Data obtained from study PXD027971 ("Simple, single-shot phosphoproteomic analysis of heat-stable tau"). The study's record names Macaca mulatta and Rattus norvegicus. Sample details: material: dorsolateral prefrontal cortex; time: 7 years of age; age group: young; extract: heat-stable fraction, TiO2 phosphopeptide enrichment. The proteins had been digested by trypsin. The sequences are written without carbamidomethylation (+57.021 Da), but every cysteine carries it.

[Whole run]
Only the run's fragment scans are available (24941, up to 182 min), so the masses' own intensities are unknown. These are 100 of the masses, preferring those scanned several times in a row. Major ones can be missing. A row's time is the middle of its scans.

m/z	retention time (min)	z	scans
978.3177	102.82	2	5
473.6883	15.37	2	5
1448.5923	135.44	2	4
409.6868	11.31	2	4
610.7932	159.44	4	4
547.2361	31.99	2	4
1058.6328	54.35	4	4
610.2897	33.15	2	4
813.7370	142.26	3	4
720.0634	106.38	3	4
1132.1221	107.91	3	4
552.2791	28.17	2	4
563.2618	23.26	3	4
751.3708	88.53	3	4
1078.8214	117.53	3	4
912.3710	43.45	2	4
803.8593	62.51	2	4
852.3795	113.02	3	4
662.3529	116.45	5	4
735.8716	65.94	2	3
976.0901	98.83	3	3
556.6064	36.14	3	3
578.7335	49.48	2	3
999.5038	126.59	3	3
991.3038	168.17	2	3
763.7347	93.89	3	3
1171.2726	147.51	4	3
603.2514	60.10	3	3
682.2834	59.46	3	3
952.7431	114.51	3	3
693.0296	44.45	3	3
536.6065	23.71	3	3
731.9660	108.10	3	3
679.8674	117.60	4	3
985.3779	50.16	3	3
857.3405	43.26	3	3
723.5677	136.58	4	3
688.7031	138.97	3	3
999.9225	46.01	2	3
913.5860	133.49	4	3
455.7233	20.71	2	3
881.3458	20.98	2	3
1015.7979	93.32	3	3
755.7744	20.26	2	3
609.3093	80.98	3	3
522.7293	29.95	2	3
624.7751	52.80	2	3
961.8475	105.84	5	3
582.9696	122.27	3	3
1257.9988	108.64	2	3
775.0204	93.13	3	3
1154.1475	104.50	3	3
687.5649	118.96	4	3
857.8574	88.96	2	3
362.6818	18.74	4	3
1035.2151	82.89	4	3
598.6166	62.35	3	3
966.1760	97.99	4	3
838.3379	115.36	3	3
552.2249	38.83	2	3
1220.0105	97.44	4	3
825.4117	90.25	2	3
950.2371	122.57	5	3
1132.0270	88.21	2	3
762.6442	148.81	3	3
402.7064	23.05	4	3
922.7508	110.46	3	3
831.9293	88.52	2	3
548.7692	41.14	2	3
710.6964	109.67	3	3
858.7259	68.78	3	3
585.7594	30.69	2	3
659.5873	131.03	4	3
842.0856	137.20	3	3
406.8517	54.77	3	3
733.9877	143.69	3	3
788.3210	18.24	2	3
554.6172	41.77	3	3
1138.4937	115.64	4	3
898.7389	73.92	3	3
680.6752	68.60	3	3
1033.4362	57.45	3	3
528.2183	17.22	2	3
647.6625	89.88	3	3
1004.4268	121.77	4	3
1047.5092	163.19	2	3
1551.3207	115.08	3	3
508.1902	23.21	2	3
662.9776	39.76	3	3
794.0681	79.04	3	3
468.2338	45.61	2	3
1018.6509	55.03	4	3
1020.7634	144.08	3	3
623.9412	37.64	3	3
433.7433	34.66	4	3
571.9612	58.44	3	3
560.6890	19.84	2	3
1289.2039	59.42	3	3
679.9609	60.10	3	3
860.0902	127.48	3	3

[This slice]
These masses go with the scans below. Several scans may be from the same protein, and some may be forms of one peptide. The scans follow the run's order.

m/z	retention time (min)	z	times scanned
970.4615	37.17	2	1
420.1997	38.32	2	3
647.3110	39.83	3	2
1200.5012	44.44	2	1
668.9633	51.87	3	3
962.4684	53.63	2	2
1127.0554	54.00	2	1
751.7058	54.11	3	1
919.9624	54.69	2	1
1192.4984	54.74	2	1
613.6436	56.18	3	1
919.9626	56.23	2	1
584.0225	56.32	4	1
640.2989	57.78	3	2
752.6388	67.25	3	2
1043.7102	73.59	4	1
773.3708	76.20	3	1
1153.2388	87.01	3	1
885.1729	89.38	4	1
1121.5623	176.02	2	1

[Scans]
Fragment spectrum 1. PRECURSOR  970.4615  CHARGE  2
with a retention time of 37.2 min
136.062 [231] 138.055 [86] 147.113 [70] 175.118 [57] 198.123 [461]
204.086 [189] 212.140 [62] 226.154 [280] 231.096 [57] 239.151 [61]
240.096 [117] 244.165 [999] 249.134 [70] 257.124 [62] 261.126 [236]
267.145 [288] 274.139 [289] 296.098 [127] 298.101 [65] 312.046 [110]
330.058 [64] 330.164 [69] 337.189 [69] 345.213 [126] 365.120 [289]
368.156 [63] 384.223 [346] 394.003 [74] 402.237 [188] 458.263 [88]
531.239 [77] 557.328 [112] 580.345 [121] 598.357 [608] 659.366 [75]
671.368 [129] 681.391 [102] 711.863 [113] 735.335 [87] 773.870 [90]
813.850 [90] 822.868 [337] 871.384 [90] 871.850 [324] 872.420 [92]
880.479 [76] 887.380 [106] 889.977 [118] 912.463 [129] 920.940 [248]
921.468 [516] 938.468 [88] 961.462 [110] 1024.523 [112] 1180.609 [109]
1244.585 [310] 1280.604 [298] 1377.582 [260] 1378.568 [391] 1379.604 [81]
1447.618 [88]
Identified fragments: y1 +K = 147.113 | y2 +P = 244.165 | y3 +T = 345.213 | y4 +G = 402.237 | y6 +PV = 598.357 | b4 = 458.263 | b5 +V = 557.328 | y2-H2O = 226.154 | y4-H2O = 384.223 | y6-H2O = 580.345 | y7-H3PO4 = 681.391 | b2-H2O = 212.140 | b11-H3PO4 = 1244.585 | prec-H3PO4 2+ = 921.468 | prec-CH4SO 2+ = 938.468 | prec-H2O 2+ = 961.462 | internal TEV = 330.164
Likeliest peptide: KTEVVM(ox)NSQQT(ph)PVGTPK
Estimated confidence: 0.90
Other candidates: KTEVVM(ox)NS(ph)QQTPVGTPK 0.10
Source protein: Paralemmin-1 (PALM, A0A1D5QN16)

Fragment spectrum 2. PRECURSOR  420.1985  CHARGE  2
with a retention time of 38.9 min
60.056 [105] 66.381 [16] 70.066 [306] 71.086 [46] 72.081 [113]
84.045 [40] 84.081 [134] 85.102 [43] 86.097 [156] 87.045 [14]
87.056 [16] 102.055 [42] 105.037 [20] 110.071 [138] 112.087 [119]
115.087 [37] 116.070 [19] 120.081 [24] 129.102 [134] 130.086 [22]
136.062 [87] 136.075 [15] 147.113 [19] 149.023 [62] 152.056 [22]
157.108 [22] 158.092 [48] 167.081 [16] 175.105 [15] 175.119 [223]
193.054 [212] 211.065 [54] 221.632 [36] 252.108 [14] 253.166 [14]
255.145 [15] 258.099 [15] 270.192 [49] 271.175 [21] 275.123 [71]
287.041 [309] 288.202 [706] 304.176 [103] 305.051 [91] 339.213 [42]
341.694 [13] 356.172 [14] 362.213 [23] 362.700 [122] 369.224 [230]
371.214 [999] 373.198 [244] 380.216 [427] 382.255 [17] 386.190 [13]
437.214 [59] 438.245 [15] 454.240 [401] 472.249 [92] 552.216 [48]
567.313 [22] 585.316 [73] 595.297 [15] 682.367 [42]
Identified fragments: nothing assigned
Likeliest peptide: unidentified

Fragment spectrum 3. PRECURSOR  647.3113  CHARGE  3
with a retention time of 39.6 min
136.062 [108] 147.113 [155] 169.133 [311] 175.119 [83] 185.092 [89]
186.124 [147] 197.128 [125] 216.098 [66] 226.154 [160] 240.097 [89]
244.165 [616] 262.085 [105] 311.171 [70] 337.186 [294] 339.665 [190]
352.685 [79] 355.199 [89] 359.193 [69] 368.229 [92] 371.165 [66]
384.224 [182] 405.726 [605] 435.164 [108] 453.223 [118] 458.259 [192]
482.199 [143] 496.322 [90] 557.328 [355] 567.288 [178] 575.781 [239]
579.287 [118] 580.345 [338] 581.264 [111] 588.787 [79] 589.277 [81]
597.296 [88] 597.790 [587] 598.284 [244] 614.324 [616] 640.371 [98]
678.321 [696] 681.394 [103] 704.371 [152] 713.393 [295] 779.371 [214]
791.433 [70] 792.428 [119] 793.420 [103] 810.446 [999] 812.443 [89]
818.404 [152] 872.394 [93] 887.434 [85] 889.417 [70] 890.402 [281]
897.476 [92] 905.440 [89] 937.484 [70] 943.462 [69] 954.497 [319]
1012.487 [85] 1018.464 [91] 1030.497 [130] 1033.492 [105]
The same neutral mass as scan 1, at another charge, but 2 min later. A modification may sit on another residue here, which would move the fragments between the two sites. Shared peaks include that scan's b4, b5, y1 and y2.
Identified fragments: y1 +K = 147.113 | y2 +P = 244.165 | y4 +GT(ph) = 482.199 | y5 +V = 581.264 | y6 +P = 678.321 | y6 2+ = 339.665 | y7 +T = 779.371 | b3 +KTE = 359.193 | b4 +V = 458.259 | b5 +V = 557.328 | b6 +M(ox) = 704.371 | b6 2+ = 352.685 | b7 +N = 818.404 | b8 +S = 905.440 | b8 2+ = 453.223 | b9 +Q = 1033.492 | y2-H2O = 226.154 | y4-H3PO4 = 384.224 | y6-H3PO4 = 580.345 | y7-H3PO4 = 681.394 | y8-H2O = 889.417 | y8-NH3 = 890.402 | y9-NH3 = 1018.464 | b8-H2O = 887.434 | internal TPVG = 355.199 | internal PVGT(ph) = 435.164
Likeliest peptide: KTEVVM(ox)NSQQTPVGT(ph)PK
Estimated confidence: 0.99
Source protein: Paralemmin-1 (PALM, A0A1D5QN16)

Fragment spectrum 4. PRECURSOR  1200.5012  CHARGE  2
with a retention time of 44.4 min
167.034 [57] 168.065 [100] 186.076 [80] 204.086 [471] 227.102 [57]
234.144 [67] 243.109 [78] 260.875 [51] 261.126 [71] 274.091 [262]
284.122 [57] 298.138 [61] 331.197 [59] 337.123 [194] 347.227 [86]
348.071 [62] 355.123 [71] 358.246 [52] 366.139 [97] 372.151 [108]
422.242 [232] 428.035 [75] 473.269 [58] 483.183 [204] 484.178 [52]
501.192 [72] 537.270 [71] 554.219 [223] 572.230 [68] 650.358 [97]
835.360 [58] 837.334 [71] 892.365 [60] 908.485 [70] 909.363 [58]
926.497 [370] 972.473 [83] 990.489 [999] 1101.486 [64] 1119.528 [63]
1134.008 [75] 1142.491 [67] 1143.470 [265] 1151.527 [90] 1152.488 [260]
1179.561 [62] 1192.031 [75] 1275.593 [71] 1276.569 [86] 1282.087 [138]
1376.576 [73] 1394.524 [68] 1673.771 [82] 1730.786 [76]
Identified fragments: y3 +M(ox)KK = 422.242 | y4 +D = 537.270 | y5 +L = 650.358 | y8 +PQD = 990.489 | b4 = 501.192 | b5 +A = 572.230 | y3-CH4SO = 358.246 | y4-CH4SO = 473.269 | y8-CH4SO = 926.497 | y8-H2O = 972.473 | y11-H3PO4 = 1275.593 | y15-H3PO4 = 1673.771 | y16-H3PO4 = 1730.786 | b3-H2O = 355.123 | b4-H2O = 483.183 | b5-H2O = 554.219 | b8-H2O = 837.334 | b9-NH3 = 909.363 | internal GPE = 284.122 | internal PEA = 298.138 | internal ENQ = 372.151
Likeliest peptide: EENQAGPEATTS(ph)DPQDLDM(ox)KK
Estimated confidence: 0.60
Other candidates: EENQAGPEATT(ph)SDPQDLDM(ox)KK 0.20; EENQAGPEAT(ph)TSDPQDLDM(ox)KK 0.10
Source protein: Paralemmin-1 (PALM, A0A1D5QN16)

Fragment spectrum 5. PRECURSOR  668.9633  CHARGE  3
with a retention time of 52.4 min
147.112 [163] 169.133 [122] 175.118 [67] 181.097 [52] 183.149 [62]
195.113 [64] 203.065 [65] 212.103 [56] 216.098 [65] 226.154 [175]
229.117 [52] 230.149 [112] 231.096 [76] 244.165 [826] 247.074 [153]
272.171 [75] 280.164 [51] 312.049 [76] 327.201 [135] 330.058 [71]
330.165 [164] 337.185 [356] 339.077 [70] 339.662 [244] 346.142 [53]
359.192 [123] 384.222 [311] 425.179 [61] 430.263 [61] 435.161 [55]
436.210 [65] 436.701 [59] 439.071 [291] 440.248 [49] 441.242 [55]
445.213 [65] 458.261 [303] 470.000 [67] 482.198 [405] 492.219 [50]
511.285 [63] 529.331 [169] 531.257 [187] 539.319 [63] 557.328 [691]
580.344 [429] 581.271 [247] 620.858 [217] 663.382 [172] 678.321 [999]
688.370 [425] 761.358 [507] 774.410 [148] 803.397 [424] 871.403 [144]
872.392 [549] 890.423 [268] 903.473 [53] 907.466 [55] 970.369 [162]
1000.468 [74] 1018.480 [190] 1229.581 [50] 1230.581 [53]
Identified fragments: y1 +K = 147.112 | y2 +P = 244.165 | y3 +T(ph) = 425.179 | y4 +G = 482.198 | y5 +V = 581.271 | y6 +P = 678.321 | y6 2+ = 339.662 | b2 +KT = 230.149 | b3 +E = 359.192 | b4 +V = 458.261 | b5 +V = 557.328 | b6 +M = 688.370 | y2-H2O = 226.154 | y3-H3PO4 = 327.201 | y4-H3PO4 = 384.222 | y6-H3PO4 = 580.344 | y7-H3PO4 = 761.358 | y8-NH3 = 970.369 | y8-H3PO4 2+ = 445.213 | b4-H2O = 440.248 | b5-H2O = 539.319 | b9-NH3 = 1000.468 | a4 = 430.263 | a5 = 529.331 | internal SQ = 216.098 | internal EV = 229.117 | internal TE = 231.096 | internal TEV = 330.165 | internal T(ph)PVG = 435.161
Likeliest peptide: KTEVVMNSQQT(ph)PVGT(ph)PK via the M+1 peak
Estimated confidence: 0.55
Other candidates: KTEVVMN(deam)S(ph)QQTPVGT(ph)PK 0.40
Source protein: Paralemmin-1 (PALM, A0A1D5QN16)

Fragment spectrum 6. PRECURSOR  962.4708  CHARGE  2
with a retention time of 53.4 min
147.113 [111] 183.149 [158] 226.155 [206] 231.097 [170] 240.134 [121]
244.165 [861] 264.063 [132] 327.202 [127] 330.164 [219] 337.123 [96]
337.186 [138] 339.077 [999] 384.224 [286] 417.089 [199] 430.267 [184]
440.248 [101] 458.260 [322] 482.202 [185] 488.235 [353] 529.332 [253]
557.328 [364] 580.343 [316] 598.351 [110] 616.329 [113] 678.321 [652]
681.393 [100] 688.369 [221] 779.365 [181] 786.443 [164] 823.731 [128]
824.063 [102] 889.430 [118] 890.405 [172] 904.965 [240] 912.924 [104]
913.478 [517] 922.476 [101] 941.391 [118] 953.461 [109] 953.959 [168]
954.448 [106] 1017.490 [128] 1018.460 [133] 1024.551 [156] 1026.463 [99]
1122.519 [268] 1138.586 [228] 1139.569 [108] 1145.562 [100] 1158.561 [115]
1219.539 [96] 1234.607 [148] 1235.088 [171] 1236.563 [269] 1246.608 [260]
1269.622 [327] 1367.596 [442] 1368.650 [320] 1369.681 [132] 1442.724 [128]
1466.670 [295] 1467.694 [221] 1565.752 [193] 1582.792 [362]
Relative to scan 1, the neutral mass is about 15.98 Da lighter. Recurring here: that scan's b4, b5, y1 and y2.
Identified fragments: y1 +K = 147.113 | y2 +P = 244.165 | y4 +GT(ph) = 482.202 | y6 +PV = 678.321 | y7 +T = 779.365 | y10 +SQQ = 1122.519 | y11 +N = 1236.563 | y12 +M = 1367.596 | y13 +V = 1466.670 | y14 +V = 1565.752 | b4 = 458.260 | b5 +V = 557.328 | b6 +M = 688.369 | b10 = 1145.562 | b11 +T = 1246.608 | b13 +PV = 1442.724 | y2-H2O = 226.155 | y3-H3PO4 = 327.202 | y4-H3PO4 = 384.224 | y6-H3PO4 = 580.343 | y7-H3PO4 = 681.393 | y8-NH3 = 890.405 | y9-NH3 = 1018.460 | y10-H3PO4 = 1024.551 | y11-H3PO4 = 1138.586 | y11-NH3 = 1219.539 | y12-H3PO4 = 1269.622 | b4-H2O = 440.248 | b15-H3PO4 = 1582.792 | a4 = 430.267 | a5 = 529.332 | prec-H3PO4 2+ = 913.478 | prec-H2O 2+ = 953.461 | prec-NH3 2+ = 953.959 | internal TE = 231.097 | internal TEV = 330.164
Likeliest peptide: KTEVVMNSQQTPVGT(ph)PK
Estimated confidence: 0.99
Source protein: Paralemmin-1 (PALM, A0A1D5QN16)

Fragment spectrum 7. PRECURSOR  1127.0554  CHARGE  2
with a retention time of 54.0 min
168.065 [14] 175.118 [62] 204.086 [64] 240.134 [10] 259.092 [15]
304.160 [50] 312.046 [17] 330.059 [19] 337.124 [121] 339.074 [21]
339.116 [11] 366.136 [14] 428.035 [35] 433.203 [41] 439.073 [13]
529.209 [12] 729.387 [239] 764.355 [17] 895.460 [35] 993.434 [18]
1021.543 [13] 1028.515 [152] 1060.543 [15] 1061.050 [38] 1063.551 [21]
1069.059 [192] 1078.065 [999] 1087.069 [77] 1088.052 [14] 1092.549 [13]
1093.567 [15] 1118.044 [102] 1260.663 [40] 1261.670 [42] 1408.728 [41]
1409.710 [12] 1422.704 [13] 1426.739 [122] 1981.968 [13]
Identified fragments: y1 +R = 175.118 | y2 +E = 304.160 | y3 +E = 433.203 | y6 +PAK = 729.387 | y8 +PS(ph) = 993.434 | b10 = 1021.543 | b13 +APA = 1260.663 | y8-H3PO4 = 895.460 | y10-H3PO4 = 1063.551 | b15-H3PO4 = 1426.739 | prec-H3PO4 2+ = 1078.065 | prec-H2O 2+ = 1118.044 | internal APA = 240.134 | internal EE = 259.092 | b13 M+1 = 1261.670
Likeliest peptide: ENAVAPSPVRAPAPS(ph)PAKEER
Estimated confidence: 0.90
Source protein: Paralemmin-1 (PALM, A0A1D5QN16)

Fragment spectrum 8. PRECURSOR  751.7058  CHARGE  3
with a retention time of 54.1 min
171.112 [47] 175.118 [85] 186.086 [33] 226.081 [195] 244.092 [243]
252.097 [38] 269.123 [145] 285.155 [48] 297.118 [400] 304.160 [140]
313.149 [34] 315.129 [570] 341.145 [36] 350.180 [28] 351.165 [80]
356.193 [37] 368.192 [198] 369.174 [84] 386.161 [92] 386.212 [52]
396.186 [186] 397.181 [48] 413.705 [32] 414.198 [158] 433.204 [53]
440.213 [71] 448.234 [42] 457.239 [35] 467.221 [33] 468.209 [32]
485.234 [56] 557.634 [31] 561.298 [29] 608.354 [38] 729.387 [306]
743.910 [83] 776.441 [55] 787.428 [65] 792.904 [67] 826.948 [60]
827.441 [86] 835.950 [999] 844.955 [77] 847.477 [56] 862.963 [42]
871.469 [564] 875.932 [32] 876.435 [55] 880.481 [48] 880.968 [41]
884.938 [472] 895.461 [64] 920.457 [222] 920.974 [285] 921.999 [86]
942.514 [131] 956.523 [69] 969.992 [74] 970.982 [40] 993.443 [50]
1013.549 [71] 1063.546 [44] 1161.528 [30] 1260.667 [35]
The same neutral mass as scan 7, at another charge and at about the same time. The peaks in common include that scan's b13, y1, y2, y3, y6 and y8.
Identified fragments: y1 +R = 175.118 | y2 +E = 304.160 | y3 +E = 433.204 | y4 +K = 561.298 | y6 +PA = 729.387 | y8 +PS(ph) = 993.443 | y10 +PA = 1161.528 | y14 2+ = 792.904 | y16 2+ +PS = 884.938 | y17 2+ +A = 920.457 | y18 2+ +V = 969.992 | b2 +EN = 244.092 | b3 +A = 315.129 | b4 +V = 414.198 | b5 +A = 485.234 | b13 = 1260.667 | y6-H2O 2+ = 356.193 | y8-H3PO4 = 895.461 | y8-H3PO4 2+ = 448.234 | y10-H3PO4 = 1063.546 | y14-H3PO4 2+ = 743.910 | y15-H3PO4 2+ = 787.428 | y16-H3PO4 2+ = 835.950 | y16-H2O 2+ = 875.932 | y17-H3PO4 2+ = 871.469 | y19-H3PO4 2+ = 956.523 | y20-H3PO4 2+ = 1013.549 | b2-H2O = 226.081 | b3-H2O = 297.118 | b4-H2O = 396.186 | b5-H2O = 467.221 | b5-NH3 = 468.209 | a5 = 457.239 | internal AV = 171.112 | internal NA = 186.086 | internal NAV = 285.155 | internal PSPVRA = 608.354 | y16-H2O 2+ M+1 = 876.435
Likeliest peptide: ENAVAPSPVRAPAPS(ph)PAKEER
Estimated confidence: 0.99
Source protein: Paralemmin-1 (PALM, A0A1D5QN16)

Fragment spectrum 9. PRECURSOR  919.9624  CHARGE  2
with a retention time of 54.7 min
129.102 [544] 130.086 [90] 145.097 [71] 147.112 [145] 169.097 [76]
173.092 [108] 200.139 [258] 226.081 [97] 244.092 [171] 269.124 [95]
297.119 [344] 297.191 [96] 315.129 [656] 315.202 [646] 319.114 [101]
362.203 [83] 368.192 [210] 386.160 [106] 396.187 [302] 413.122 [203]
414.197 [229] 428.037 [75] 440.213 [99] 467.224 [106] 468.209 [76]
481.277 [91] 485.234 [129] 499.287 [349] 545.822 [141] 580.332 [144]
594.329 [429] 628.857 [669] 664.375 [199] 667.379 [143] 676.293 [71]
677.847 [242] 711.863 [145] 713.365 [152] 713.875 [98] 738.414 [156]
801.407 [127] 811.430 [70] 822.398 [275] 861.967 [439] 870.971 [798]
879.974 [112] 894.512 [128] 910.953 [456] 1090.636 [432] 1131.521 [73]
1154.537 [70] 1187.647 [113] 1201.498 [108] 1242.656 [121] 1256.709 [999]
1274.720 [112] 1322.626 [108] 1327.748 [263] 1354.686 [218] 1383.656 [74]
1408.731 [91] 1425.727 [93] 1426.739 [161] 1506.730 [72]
Against scan 8, this peptide measures about 414.19 Da lighter. Recurring here: scan 8's b2, b3, b4 and b5. Moved by the same mass, divided by the ion's charge: scan 8's y4 to 147.112 (y1 here), y6 to 315.202 (y3 here), y16 2+ to 677.847 (y13 2+ here), y17 2+ to 713.365 (y14 2+ here).
Identified fragments: y1 +K = 147.112 | y3 +PA = 315.202 | y5 +PS = 499.287 | y7 +PA = 667.379 | y8 +A = 738.414 | y9 +R = 894.512 | y11 +PV = 1090.636 | y11 2+ = 545.822 | y13 +PS(ph) = 1354.686 | y13 2+ = 677.847 | y14 +A = 1425.727 | y14 2+ = 713.365 | b2 +EN = 244.092 | b3 +A = 315.129 | b4 +V = 414.197 | b5 +A = 485.234 | y1-H2O = 129.102 | y1-NH3 = 130.086 | y2-H2O = 200.139 | y3-H2O = 297.191 | y5-H2O = 481.277 | y12-H3PO4 2+ = 580.332 | y13-H3PO4 = 1256.709 | y13-H3PO4 2+ = 628.857 | y14-H3PO4 = 1327.748 | y14-H3PO4 2+ = 664.375 | b2-H2O = 226.081 | b3-H2O = 297.119 | b4-H2O = 396.187 | b5-H2O = 467.224 | b5-NH3 = 468.209 | b11-H2O = 1154.537 | b13-H3PO4 = 1242.656 | b13-H2O = 1322.626 | b15-H3PO4 = 1426.739 | b15-H3PO4 2+ = 713.875 | prec-H3PO4 2+ = 870.971 | prec-H2O 2+ = 910.953 | internal AP = 169.097
Likeliest peptide: ENAVAPS(ph)PVRAPAPSPAK
Estimated confidence: 0.99
Source protein: Paralemmin-1 (PALM, A0A1D5QN16)

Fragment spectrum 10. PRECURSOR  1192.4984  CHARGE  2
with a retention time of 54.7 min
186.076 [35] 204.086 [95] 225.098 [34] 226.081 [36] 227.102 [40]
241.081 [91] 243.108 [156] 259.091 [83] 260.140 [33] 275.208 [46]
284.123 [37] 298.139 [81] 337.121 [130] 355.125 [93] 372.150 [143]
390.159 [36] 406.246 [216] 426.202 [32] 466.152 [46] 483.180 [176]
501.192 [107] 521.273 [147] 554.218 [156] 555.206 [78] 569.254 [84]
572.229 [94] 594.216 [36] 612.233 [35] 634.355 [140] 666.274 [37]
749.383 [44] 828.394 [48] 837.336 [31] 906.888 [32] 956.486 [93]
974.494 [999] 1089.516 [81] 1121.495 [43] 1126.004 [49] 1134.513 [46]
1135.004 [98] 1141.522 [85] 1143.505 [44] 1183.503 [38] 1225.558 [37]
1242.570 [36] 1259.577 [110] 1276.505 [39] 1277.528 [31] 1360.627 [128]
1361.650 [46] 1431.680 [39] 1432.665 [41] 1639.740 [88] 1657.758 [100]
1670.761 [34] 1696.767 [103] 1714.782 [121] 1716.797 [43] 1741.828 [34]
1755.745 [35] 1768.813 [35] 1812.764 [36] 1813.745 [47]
Identified fragments: y2 +KK = 275.208 | y3 +M = 406.246 | y4 +D = 521.273 | y5 +L = 634.355 | y6 +D = 749.383 | y8 +PQ = 974.494 | y9 +D = 1089.516 | y15 = 1755.745 | y16 +G = 1812.764 | y16 2+ = 906.888 | b2 +EE = 259.091 | b4 +NQ = 501.192 | b5 +A = 572.229 | y8-H2O = 956.486 | y12-H3PO4 = 1360.627 | y13-H3PO4 = 1431.680 | y15-H3PO4 = 1657.758 | y16-H3PO4 = 1714.782 | b2-H2O = 241.081 | b3-H2O = 355.125 | b4-H2O = 483.180 | b5-H2O = 554.218 | b5-NH3 = 555.206 | b8-H2O = 837.336 | prec-H3PO4 2+ = 1143.505 | internal PE = 227.102 | internal NQ = 243.108 | internal MK = 260.140 | internal GPE = 284.123 | internal PEA = 298.139 | internal ENQ = 372.150 | internal PQDLD = 569.254
Likeliest peptide: EENQAGPEATTS(ph)DPQDLDMKK
Estimated confidence: 0.60
Other candidates: EENQAGPEATT(ph)SDPQDLDMKK 0.30; EENQAGPEAT(ph)TSDPQDLDMKK 0.10
Source protein: Paralemmin-1 (PALM, A0A1D5QN16)

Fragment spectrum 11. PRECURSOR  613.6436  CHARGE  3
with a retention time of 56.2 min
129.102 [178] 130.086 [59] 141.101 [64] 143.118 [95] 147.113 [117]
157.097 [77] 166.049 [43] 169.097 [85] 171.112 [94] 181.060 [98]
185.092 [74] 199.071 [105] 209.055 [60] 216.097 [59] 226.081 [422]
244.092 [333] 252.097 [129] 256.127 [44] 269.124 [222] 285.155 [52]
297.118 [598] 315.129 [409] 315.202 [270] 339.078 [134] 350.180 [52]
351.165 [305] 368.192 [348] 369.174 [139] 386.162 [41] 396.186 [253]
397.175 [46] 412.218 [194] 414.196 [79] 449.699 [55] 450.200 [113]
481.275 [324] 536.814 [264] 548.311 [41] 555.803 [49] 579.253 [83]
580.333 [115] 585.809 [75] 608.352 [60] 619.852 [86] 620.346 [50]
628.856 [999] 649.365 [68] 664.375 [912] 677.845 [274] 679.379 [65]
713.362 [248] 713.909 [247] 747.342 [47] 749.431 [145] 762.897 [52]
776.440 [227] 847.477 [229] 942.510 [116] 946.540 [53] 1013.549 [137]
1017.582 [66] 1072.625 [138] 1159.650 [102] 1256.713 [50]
The same neutral mass as scan 9, in a different charge state. A modification may sit on another residue here, which would move the fragments between the two sites. Shared peaks include scan 9's b2, b3, b4, y1, y3, y13 2+ and y14 2+.
Identified fragments: y1 +K = 147.113 | y3 +PA = 315.202 | y5 +PS(ph) = 579.253 | y7 +PA = 747.342 | y11 2+ = 585.809 | y13 2+ +PS = 677.845 | y14 2+ +A = 713.362 | y15 2+ +V = 762.897 | b2 +EN = 244.092 | b3 +A = 315.129 | b4 +V = 414.196 | y1-H2O = 129.102 | y1-NH3 = 130.086 | y5-H3PO4 = 481.275 | y7-H3PO4 = 649.365 | y11-H3PO4 = 1072.625 | y11-H3PO4 2+ = 536.814 | y12-H3PO4 = 1159.650 | y12-H3PO4 2+ = 580.333 | y13-H3PO4 = 1256.713 | y13-H3PO4 2+ = 628.856 | y14-H3PO4 2+ = 664.375 | y15-H3PO4 2+ = 713.909 | y16-H3PO4 2+ = 749.431 | b2-H2O = 226.081 | b3-H2O = 297.118 | b4-H2O = 396.186 | b4-NH3 = 397.175 | a2 = 216.097 | internal AP-CO = 141.101 | internal AV-CO = 143.118 | internal PS-CO = 157.097 | internal AP = 169.097 | internal AV = 171.112 | internal PS = 185.092 | internal APS = 256.127 | internal NAV = 285.155 | internal PSPVRA = 608.352
Likeliest peptide: ENAVAPSPVRAPAPS(ph)PAK
Estimated confidence: 0.99
Source protein: Paralemmin-1 (PALM, A0A1D5QN16)

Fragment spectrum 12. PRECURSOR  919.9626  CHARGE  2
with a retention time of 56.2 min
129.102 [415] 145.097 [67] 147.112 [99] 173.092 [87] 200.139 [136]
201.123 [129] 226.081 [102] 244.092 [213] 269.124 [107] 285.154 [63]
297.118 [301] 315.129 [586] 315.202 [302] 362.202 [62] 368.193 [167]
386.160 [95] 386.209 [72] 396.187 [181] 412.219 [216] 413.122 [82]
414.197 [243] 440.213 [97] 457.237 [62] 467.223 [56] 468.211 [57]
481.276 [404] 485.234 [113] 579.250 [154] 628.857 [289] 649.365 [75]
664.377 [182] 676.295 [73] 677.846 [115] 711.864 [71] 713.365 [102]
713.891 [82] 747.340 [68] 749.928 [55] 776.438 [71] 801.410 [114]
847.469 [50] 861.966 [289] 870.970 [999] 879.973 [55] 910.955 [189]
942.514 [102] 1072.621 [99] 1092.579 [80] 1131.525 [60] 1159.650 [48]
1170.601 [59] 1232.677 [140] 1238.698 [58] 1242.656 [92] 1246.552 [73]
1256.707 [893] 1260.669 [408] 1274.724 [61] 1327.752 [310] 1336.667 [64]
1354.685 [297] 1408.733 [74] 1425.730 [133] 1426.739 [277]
The same precursor as scan 9, but 2 min later. A modification may sit on another residue here, which would move the fragments between the two sites. Recurring here: scan 9's b4, b5, y1, y3, y13, y13 2+, y14 and y14 2+.
Identified fragments: y1 +K = 147.112 | y3 +PA = 315.202 | y5 +PS(ph) = 579.250 | y7 +PA = 747.340 | y11 = 1170.601 | y13 +PS = 1354.685 | y13 2+ = 677.846 | y14 +A = 1425.730 | y14 2+ = 713.365 | b2 +EN = 244.092 | b3 +A = 315.129 | b4 +V = 414.197 | b5 +A = 485.234 | b11 = 1092.579 | b13 +PA = 1260.669 | y1-H2O = 129.102 | y2-H2O = 200.139 | y2-NH3 = 201.123 | y5-H3PO4 = 481.276 | y7-H3PO4 = 649.365 | y11-H3PO4 = 1072.621 | y12-H3PO4 = 1159.650 | y13-H3PO4 = 1256.707 | y13-H2O = 1336.667 | y13-H3PO4 2+ = 628.857 | y14-H3PO4 = 1327.752 | y14-H3PO4 2+ = 664.377 | b2-H2O = 226.081 | b3-H2O = 297.118 | b4-H2O = 396.187 | b5-H2O = 467.223 | b5-NH3 = 468.211 | b13-H2O = 1242.656 | b15-H3PO4 = 1426.739 | a5 = 457.237 | a13 = 1232.677 | prec-H3PO4 2+ = 870.970 | prec-H2O 2+ = 910.955 | internal NAV = 285.154
Likeliest peptide: ENAVAPSPVRAPAPS(ph)PAK
Estimated confidence: 0.99
Source protein: Paralemmin-1 (PALM, A0A1D5QN16)

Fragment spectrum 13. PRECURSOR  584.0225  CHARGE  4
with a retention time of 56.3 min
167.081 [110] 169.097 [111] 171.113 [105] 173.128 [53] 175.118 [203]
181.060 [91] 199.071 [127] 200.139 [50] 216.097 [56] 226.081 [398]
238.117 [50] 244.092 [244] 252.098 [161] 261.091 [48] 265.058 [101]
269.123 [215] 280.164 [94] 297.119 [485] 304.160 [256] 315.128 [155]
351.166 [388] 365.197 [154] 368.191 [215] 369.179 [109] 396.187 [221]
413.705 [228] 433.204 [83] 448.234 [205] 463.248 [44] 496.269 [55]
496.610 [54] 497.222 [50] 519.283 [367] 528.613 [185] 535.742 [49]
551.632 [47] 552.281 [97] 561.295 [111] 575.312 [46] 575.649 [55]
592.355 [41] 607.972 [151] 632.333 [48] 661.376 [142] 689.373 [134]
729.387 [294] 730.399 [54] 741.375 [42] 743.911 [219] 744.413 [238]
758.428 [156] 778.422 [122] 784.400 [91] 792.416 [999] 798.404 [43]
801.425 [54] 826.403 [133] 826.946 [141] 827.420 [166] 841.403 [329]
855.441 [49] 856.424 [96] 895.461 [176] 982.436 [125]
Compared with scan 7, the neutral mass is about 79.96 Da heavier. The peaks in common include that scan's y1, y2, y3 and y6.
Identified fragments: y1 +R = 175.118 | y2 +E = 304.160 | y3 +E = 433.204 | y4 +K = 561.295 | y5 +A = 632.333 | y6 +P = 729.387 | y6 2+ = 365.197 | y8 2+ +PS(ph) = 497.222 | b2 +EN = 244.092 | b3 +A = 315.128 | y7-H3PO4 = 798.404 | y8-H3PO4 = 895.461 | y8-H3PO4 2+ = 448.234 | y14-H3PO4 2+ = 743.911 | b2-H2O = 226.081 | b3-H2O = 297.119 | b4-H2O = 396.187 | a2 = 216.097 | internal PVRAPA = 592.355 | y14-H3PO4 2+ M+1 = 744.413
Likeliest peptide: ENAVAPS(ph)PVRAPAPS(ph)PAKEER
Estimated confidence: 0.99
Source protein: Paralemmin-1 (PALM, A0A1D5QN16)

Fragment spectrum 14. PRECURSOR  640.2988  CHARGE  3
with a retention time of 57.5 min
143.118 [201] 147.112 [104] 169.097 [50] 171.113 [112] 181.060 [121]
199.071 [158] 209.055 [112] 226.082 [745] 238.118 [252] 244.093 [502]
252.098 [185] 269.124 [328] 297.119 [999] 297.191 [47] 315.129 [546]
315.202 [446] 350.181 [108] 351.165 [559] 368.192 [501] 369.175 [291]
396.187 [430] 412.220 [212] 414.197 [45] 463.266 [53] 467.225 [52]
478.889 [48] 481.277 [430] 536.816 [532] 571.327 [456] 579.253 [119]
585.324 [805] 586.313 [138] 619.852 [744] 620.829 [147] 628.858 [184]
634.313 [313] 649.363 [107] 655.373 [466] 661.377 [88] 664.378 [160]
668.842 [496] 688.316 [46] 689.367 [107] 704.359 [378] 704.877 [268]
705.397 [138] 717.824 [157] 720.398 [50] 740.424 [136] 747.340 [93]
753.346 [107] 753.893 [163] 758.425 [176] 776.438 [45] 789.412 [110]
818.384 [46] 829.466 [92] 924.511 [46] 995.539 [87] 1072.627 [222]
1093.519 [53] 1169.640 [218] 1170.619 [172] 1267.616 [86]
Against scan 12, the neutral mass is about 79.96 Da heavier. The peaks in common include that scan's b2, b3, b4, y1, y3, y5 and y7. Moved by the same mass, divided by the ion's charge: that scan's y13 2+ to 717.824, y14 2+ to 753.346.
Identified fragments: y1 +K = 147.112 | y3 +PA = 315.202 | y5 +PS(ph) = 579.253 | y7 +PA = 747.340 | y8 +A = 818.384 | y13 2+ = 717.824 | y14 2+ +A = 753.346 | b2 +EN = 244.093 | b3 +A = 315.129 | b4 +V = 414.197 | y3-H2O = 297.191 | y5-H3PO4 = 481.277 | y7-H3PO4 = 649.363 | y8-H3PO4 = 720.398 | y11-H3PO4 = 1072.627 | y11-H3PO4 2+ = 536.816 | y13-H3PO4 2+ = 668.842 | y14-H3PO4 2+ = 704.359 | y15-H3PO4 2+ = 753.893 | y16-H3PO4 2+ = 789.412 | b2-H2O = 226.082 | b3-H2O = 297.119 | b4-H2O = 396.187 | b5-H2O = 467.225 | b12-H3PO4 2+ = 586.313 | internal AV-CO = 143.118 | internal AP = 169.097 | internal AV = 171.113 | internal PS(ph)PVRA = 688.316
Likeliest peptide: ENAVAPS(ph)PVRAPAPS(ph)PAK
Estimated confidence: 0.99
Source protein: Paralemmin-1 (PALM, A0A1D5QN16)

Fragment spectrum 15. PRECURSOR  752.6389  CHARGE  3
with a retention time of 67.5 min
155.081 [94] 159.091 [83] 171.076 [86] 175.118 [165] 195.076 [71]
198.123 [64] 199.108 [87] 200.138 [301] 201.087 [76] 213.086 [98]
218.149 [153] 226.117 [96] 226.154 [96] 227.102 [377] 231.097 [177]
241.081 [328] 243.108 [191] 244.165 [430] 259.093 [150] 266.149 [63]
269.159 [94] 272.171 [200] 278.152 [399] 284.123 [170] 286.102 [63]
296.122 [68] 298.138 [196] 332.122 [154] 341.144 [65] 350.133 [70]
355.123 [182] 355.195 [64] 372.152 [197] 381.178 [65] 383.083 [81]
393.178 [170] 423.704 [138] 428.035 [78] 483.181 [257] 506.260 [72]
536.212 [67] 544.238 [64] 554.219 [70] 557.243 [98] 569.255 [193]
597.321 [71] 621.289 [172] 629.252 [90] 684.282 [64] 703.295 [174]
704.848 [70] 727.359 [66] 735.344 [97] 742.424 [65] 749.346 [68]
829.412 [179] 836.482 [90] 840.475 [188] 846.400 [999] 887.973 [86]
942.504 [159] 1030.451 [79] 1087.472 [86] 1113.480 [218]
Identified fragments: y2 +MK = 278.152 | y3 +D = 393.178 | y4 +L = 506.260 | y5 +D = 621.289 | y6 +Q = 749.346 | y7 +P = 846.400 | y7 2+ = 423.704 | b2 +EE = 259.093 | b6 = 629.252 | y9-H3PO4 = 1030.451 | b2-H2O = 241.081 | b3-H2O = 355.123 | b4-H2O = 483.181 | b5-H2O = 554.219 | a2 = 231.097 | internal AGP = 226.117 | internal GPE = 284.123 | internal PEA = 298.138 | internal DPQ = 341.144 | internal ENQ = 372.152 | internal PQDLD = 569.255
Likeliest peptide: EENQAGPEATTS(ph)DPQDLDMK
Estimated confidence: 0.60
Other candidates: EENQAGPEATT(ph)SDPQDLDMK 0.15; EENQAGPEAT(ph)TSDPQDLDMK 0.15
Source protein: Paralemmin-1 (PALM, A0A1D5QN16)

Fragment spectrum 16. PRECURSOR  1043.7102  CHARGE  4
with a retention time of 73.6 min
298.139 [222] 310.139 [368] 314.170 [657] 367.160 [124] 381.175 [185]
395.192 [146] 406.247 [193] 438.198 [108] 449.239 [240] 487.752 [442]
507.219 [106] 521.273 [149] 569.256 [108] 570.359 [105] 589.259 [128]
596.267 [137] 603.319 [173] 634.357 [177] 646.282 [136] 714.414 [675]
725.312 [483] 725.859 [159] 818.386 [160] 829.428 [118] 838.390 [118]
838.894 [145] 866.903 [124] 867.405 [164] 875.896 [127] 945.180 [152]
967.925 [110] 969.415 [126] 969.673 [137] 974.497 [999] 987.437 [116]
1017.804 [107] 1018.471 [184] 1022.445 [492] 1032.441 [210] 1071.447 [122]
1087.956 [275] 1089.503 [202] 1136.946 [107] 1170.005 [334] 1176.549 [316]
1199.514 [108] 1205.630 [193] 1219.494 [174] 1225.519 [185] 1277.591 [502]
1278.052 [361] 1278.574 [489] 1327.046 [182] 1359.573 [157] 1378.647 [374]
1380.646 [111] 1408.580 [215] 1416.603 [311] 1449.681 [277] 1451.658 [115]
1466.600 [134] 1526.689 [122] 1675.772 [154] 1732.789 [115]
Identified fragments: y3 +MKK = 406.247 | y4 +D = 521.273 | y5 +L = 634.357 | y8 +PQD = 974.497 | y8 2+ = 487.752 | y10 +SD = 1176.549 | y11 +T = 1277.591 | y12 +T = 1378.647 | y13 +A = 1449.681 | y15 +PE = 1675.772 | y15 2+ = 838.390 | y16 +G = 1732.789 | y16 2+ = 866.903 | b3 +EPA = 298.139 | b4 +P = 395.192 | b11 = 1022.445 | b15 = 1416.603 | b6-H2O = 589.259 | b7-H2O = 646.282 | b13-NH3 = 1199.514 | internal PPN(deam) = 310.139 | internal PPN(deam)G = 367.160 | internal APPN(deam) = 381.175 | internal PQDLD = 569.256 | y15 2+ M+1 = 838.894 | y16 2+ M+1 = 867.405
Likeliest peptide: EPAPPN(deam)GSAAEPPAEAGS(ph)REENQAGPEATTSDPQDLDMKK via the M+1 peak
Estimated confidence: 0.75
Source protein: Paralemmin-1 (PALM, A0A1D5QN16), if the peptide is right

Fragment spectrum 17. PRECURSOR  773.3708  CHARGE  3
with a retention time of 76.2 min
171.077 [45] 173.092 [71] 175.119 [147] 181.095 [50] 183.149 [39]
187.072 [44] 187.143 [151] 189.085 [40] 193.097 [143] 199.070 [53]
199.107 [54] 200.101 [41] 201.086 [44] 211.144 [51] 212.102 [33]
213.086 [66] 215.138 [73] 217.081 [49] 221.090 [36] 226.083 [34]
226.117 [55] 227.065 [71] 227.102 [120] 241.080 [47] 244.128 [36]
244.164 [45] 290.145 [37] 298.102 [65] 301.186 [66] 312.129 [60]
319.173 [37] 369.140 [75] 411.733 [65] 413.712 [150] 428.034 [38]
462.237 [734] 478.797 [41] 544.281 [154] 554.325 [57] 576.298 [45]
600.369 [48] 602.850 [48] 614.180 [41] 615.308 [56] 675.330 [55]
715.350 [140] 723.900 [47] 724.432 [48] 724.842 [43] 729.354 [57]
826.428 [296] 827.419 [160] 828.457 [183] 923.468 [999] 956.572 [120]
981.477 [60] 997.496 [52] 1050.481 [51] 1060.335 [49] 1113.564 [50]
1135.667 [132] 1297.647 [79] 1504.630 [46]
Identified fragments: y1 +R = 175.119 | y3 +GS = 319.173 | y5 +PQ = 544.281 | y7 +NA = 729.354 | y8 +P = 826.428 | y8 2+ = 413.712 | y9 +P = 923.468 | y9 2+ = 462.237 | b2 +TL = 215.138 | b12-H3PO4 = 1297.647 | a2 = 187.143 | internal AQ = 200.101 | internal PN = 212.102 | internal QP = 226.117 | internal DK = 244.128
Likeliest peptide: TLDKVSLEET(ph)AQPPNAPQGSR
Estimated confidence: 0.50
Other candidates: TLDKVS(ph)LEETAQPPNAPQGSR 0.35
Source protein: PYM homolog 1, exon junction complex associated factor (PYM1, A0A5F8AI83)

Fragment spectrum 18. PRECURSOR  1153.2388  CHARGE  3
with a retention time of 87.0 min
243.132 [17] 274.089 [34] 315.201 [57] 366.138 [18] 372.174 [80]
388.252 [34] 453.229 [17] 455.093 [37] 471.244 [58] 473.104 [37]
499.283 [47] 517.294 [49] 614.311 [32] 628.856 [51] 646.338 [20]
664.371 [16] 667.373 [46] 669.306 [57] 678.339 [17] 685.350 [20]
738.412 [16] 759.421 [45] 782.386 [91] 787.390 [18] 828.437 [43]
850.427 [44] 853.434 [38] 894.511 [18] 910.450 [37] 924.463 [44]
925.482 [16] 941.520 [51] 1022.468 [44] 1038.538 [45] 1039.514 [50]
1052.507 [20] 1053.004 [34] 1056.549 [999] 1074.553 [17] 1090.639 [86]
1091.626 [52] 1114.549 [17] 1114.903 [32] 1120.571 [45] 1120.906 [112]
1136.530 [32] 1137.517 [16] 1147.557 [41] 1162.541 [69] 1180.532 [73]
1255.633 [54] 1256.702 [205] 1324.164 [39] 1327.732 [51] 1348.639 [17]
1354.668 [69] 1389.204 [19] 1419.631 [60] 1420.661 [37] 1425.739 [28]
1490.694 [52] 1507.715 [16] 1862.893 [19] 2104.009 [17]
Relative to scan 12, the neutral mass is about 1618.78 Da heavier. The peaks in common include scan 12's y3, y13 and y14. Moved by the same mass: that scan's b2 to 1862.893 (b18 here), b5 to 2104.009 (b21 here).
Identified fragments: y3 +PAK = 315.201 | y5 +PS = 499.283 | y7 +PA = 667.373 | y8 +A = 738.412 | y9 +R = 894.511 | y11 +PV = 1090.639 | y13 +PS(ph) = 1354.668 | y14 +A = 1425.739 | b2 +EI = 243.132 | b3 +E = 372.174 | b4 +V = 471.244 | b7 +LEH = 850.427 | b9 +GD = 1022.468 | b11 +SA = 1180.532 | b13 +PA = 1348.639 | b15 +AA = 1490.694 | b18 +KEN(deam) = 1862.893 | b21 +AVA = 2104.009 | b21 2+ = 1052.507 | y13-H3PO4 = 1256.702 | y13-H3PO4 2+ = 628.856 | y14-H3PO4 = 1327.732 | y14-H3PO4 2+ = 664.371 | y27-H3PO4 2+ = 1255.633 | y28-H3PO4 2+ = 1324.164 | b4-H2O = 453.229 | b11-H2O = 1162.541 | prec-H3PO4 3+ = 1120.571 | prec-NH3 3+ = 1147.557 | b21 2+ M+1 = 1053.004 | prec-H3PO4 3+ M+1 = 1120.906
Likeliest peptide: EIEVLEHGDSAPAAAKEN(deam)AVAPS(ph)PVRAPAPSPAK
Estimated confidence: 0.90
Source protein: Paralemmin-1 (PALM, A0A1D5QN16)

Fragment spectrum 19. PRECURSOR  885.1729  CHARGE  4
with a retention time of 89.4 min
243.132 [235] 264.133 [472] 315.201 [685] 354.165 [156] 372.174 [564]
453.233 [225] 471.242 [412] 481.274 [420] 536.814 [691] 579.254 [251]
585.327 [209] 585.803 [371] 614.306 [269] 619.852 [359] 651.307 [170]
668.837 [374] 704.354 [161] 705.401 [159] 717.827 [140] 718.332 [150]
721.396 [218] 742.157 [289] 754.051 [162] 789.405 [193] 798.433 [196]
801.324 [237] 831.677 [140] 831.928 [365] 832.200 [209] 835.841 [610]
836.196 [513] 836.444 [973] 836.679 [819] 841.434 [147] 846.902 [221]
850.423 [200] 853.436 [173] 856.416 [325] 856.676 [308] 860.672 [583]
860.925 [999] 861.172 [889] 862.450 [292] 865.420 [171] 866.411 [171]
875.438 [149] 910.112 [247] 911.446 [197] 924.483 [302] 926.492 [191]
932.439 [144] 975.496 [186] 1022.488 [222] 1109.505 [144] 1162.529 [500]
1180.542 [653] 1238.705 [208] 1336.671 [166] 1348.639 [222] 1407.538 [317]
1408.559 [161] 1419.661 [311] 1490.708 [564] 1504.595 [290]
Relative to scan 18, the neutral mass is about 79.97 Da heavier. Shared peaks include that scan's b2, b3, b4, b7, b11, b13, b15 and y3. Moved by the same mass: that scan's y5 to 579.254.
Identified fragments: y3 +PAK = 315.201 | y5 +PS(ph) = 579.254 | y11 2+ = 585.803 | y13 2+ +PS(ph) = 717.827 | b2 +EI = 243.132 | b3 +E = 372.174 | b4 +V = 471.242 | b7 +LEH = 850.423 | b10 +GDS = 1109.505 | b11 +A = 1180.542 | b13 +PA = 1348.639 | b14 +A = 1419.661 | b15 +A = 1490.708 | y5-H3PO4 = 481.274 | y11-H3PO4 2+ = 536.814 | y13-H3PO4 = 1336.671 | y13-H3PO4 2+ = 668.837 | y14-H3PO4 2+ = 704.354 | y16-H3PO4 2+ = 789.405 | y18-H3PO4 2+ = 911.446 | y19-H3PO4 2+ = 975.496 | b3-H2O = 354.165 | b4-H2O = 453.233 | b11-H2O = 1162.529 | b17-H2O 2+ = 865.420 | prec-H3PO4 4+ = 860.672 | y13 2+ M+1 = 718.332 | prec-H3PO4 4+ M+1 = 860.925 | prec-H3PO4 4+ M+2 = 861.172
Likeliest peptide: EIEVLEHGDSAPAAAKEN(deam)AVAPS(ph)PVRAPAPS(ph)PAK
Estimated confidence: 0.85
Source protein: Paralemmin-1 (PALM, A0A1D5QN16)

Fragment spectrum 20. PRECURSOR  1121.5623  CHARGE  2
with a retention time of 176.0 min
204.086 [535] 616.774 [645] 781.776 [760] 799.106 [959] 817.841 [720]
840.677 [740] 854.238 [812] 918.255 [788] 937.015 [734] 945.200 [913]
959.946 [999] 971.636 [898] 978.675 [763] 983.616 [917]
Identified fragments: y9 = 983.616 | y16-H2O 2+ = 937.015
Likeliest peptide: S(ph)LADIRS(ph)NEIKIVQIKPSA
Estimated confidence: 0.30
Other candidates: S(ph)LADIRSNEIKIVQIKPS(ph)A 0.05
Source protein: Sterile alpha motif domain containing 3 (Samd3, D3ZKC5, Rattus norvegicus), if the peptide is right

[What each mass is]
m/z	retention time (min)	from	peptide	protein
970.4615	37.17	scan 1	KTEVVM(ox)NSQQT(ph)PVGTPK (site uncertain)	PALM
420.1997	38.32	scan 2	unknown	-
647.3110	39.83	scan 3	KTEVVM(ox)NSQQTPVGT(ph)PK	PALM
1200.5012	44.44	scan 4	EENQAGPEATTS(ph)DPQDLDM(ox)KK (site uncertain)	PALM
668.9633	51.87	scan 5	KTEVVMNSQQT(ph)PVGT(ph)PK via the M+1 peak (modification uncertain)	PALM
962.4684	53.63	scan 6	KTEVVMNSQQTPVGT(ph)PK	PALM
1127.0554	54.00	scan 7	ENAVAPSPVRAPAPS(ph)PAKEER	PALM
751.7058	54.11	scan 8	ENAVAPSPVRAPAPS(ph)PAKEER	PALM
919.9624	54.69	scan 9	ENAVAPS(ph)PVRAPAPSPAK	PALM
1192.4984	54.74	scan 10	EENQAGPEATTS(ph)DPQDLDMKK (site uncertain)	PALM
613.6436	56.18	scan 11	ENAVAPSPVRAPAPS(ph)PAK	PALM
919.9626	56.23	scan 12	ENAVAPSPVRAPAPS(ph)PAK	PALM
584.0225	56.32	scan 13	ENAVAPS(ph)PVRAPAPS(ph)PAKEER	PALM
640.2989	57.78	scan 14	ENAVAPS(ph)PVRAPAPS(ph)PAK	PALM
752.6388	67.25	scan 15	EENQAGPEATTS(ph)DPQDLDMK (site uncertain)	PALM
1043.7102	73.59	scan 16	EPAPPN(deam)GSAAEPPAEAGS(ph)REENQAGPEATTSDPQDLDMKK via the M+1 peak (uncertain)	PALM, if the peptide is right
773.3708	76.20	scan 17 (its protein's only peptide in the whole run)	TLDKVSLEET(ph)AQPPNAPQGSR (site uncertain)	PYM1 (rests on one peptide)
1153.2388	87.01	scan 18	EIEVLEHGDSAPAAAKEN(deam)AVAPS(ph)PVRAPAPSPAK	PALM
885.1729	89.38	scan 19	EIEVLEHGDSAPAAAKEN(deam)AVAPS(ph)PVRAPAPS(ph)PAK	PALM
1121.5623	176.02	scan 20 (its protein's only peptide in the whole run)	S(ph)LADIRS(ph)NEIKIVQIKPSA (only a guess)	Samd3, if the peptide is right (rests on one peptide)

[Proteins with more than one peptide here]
- Scans 1, 3, 4, 5, 6, 7, 8, 9, 10, 11, 12, 13, 14, 15, 18 and 19: 6 peptides of Paralemmin-1 (PALM, A0A1D5QN16). These scans cover residues 94-147 and 358-378 of its 387 residues. Scan 16 may belong here too.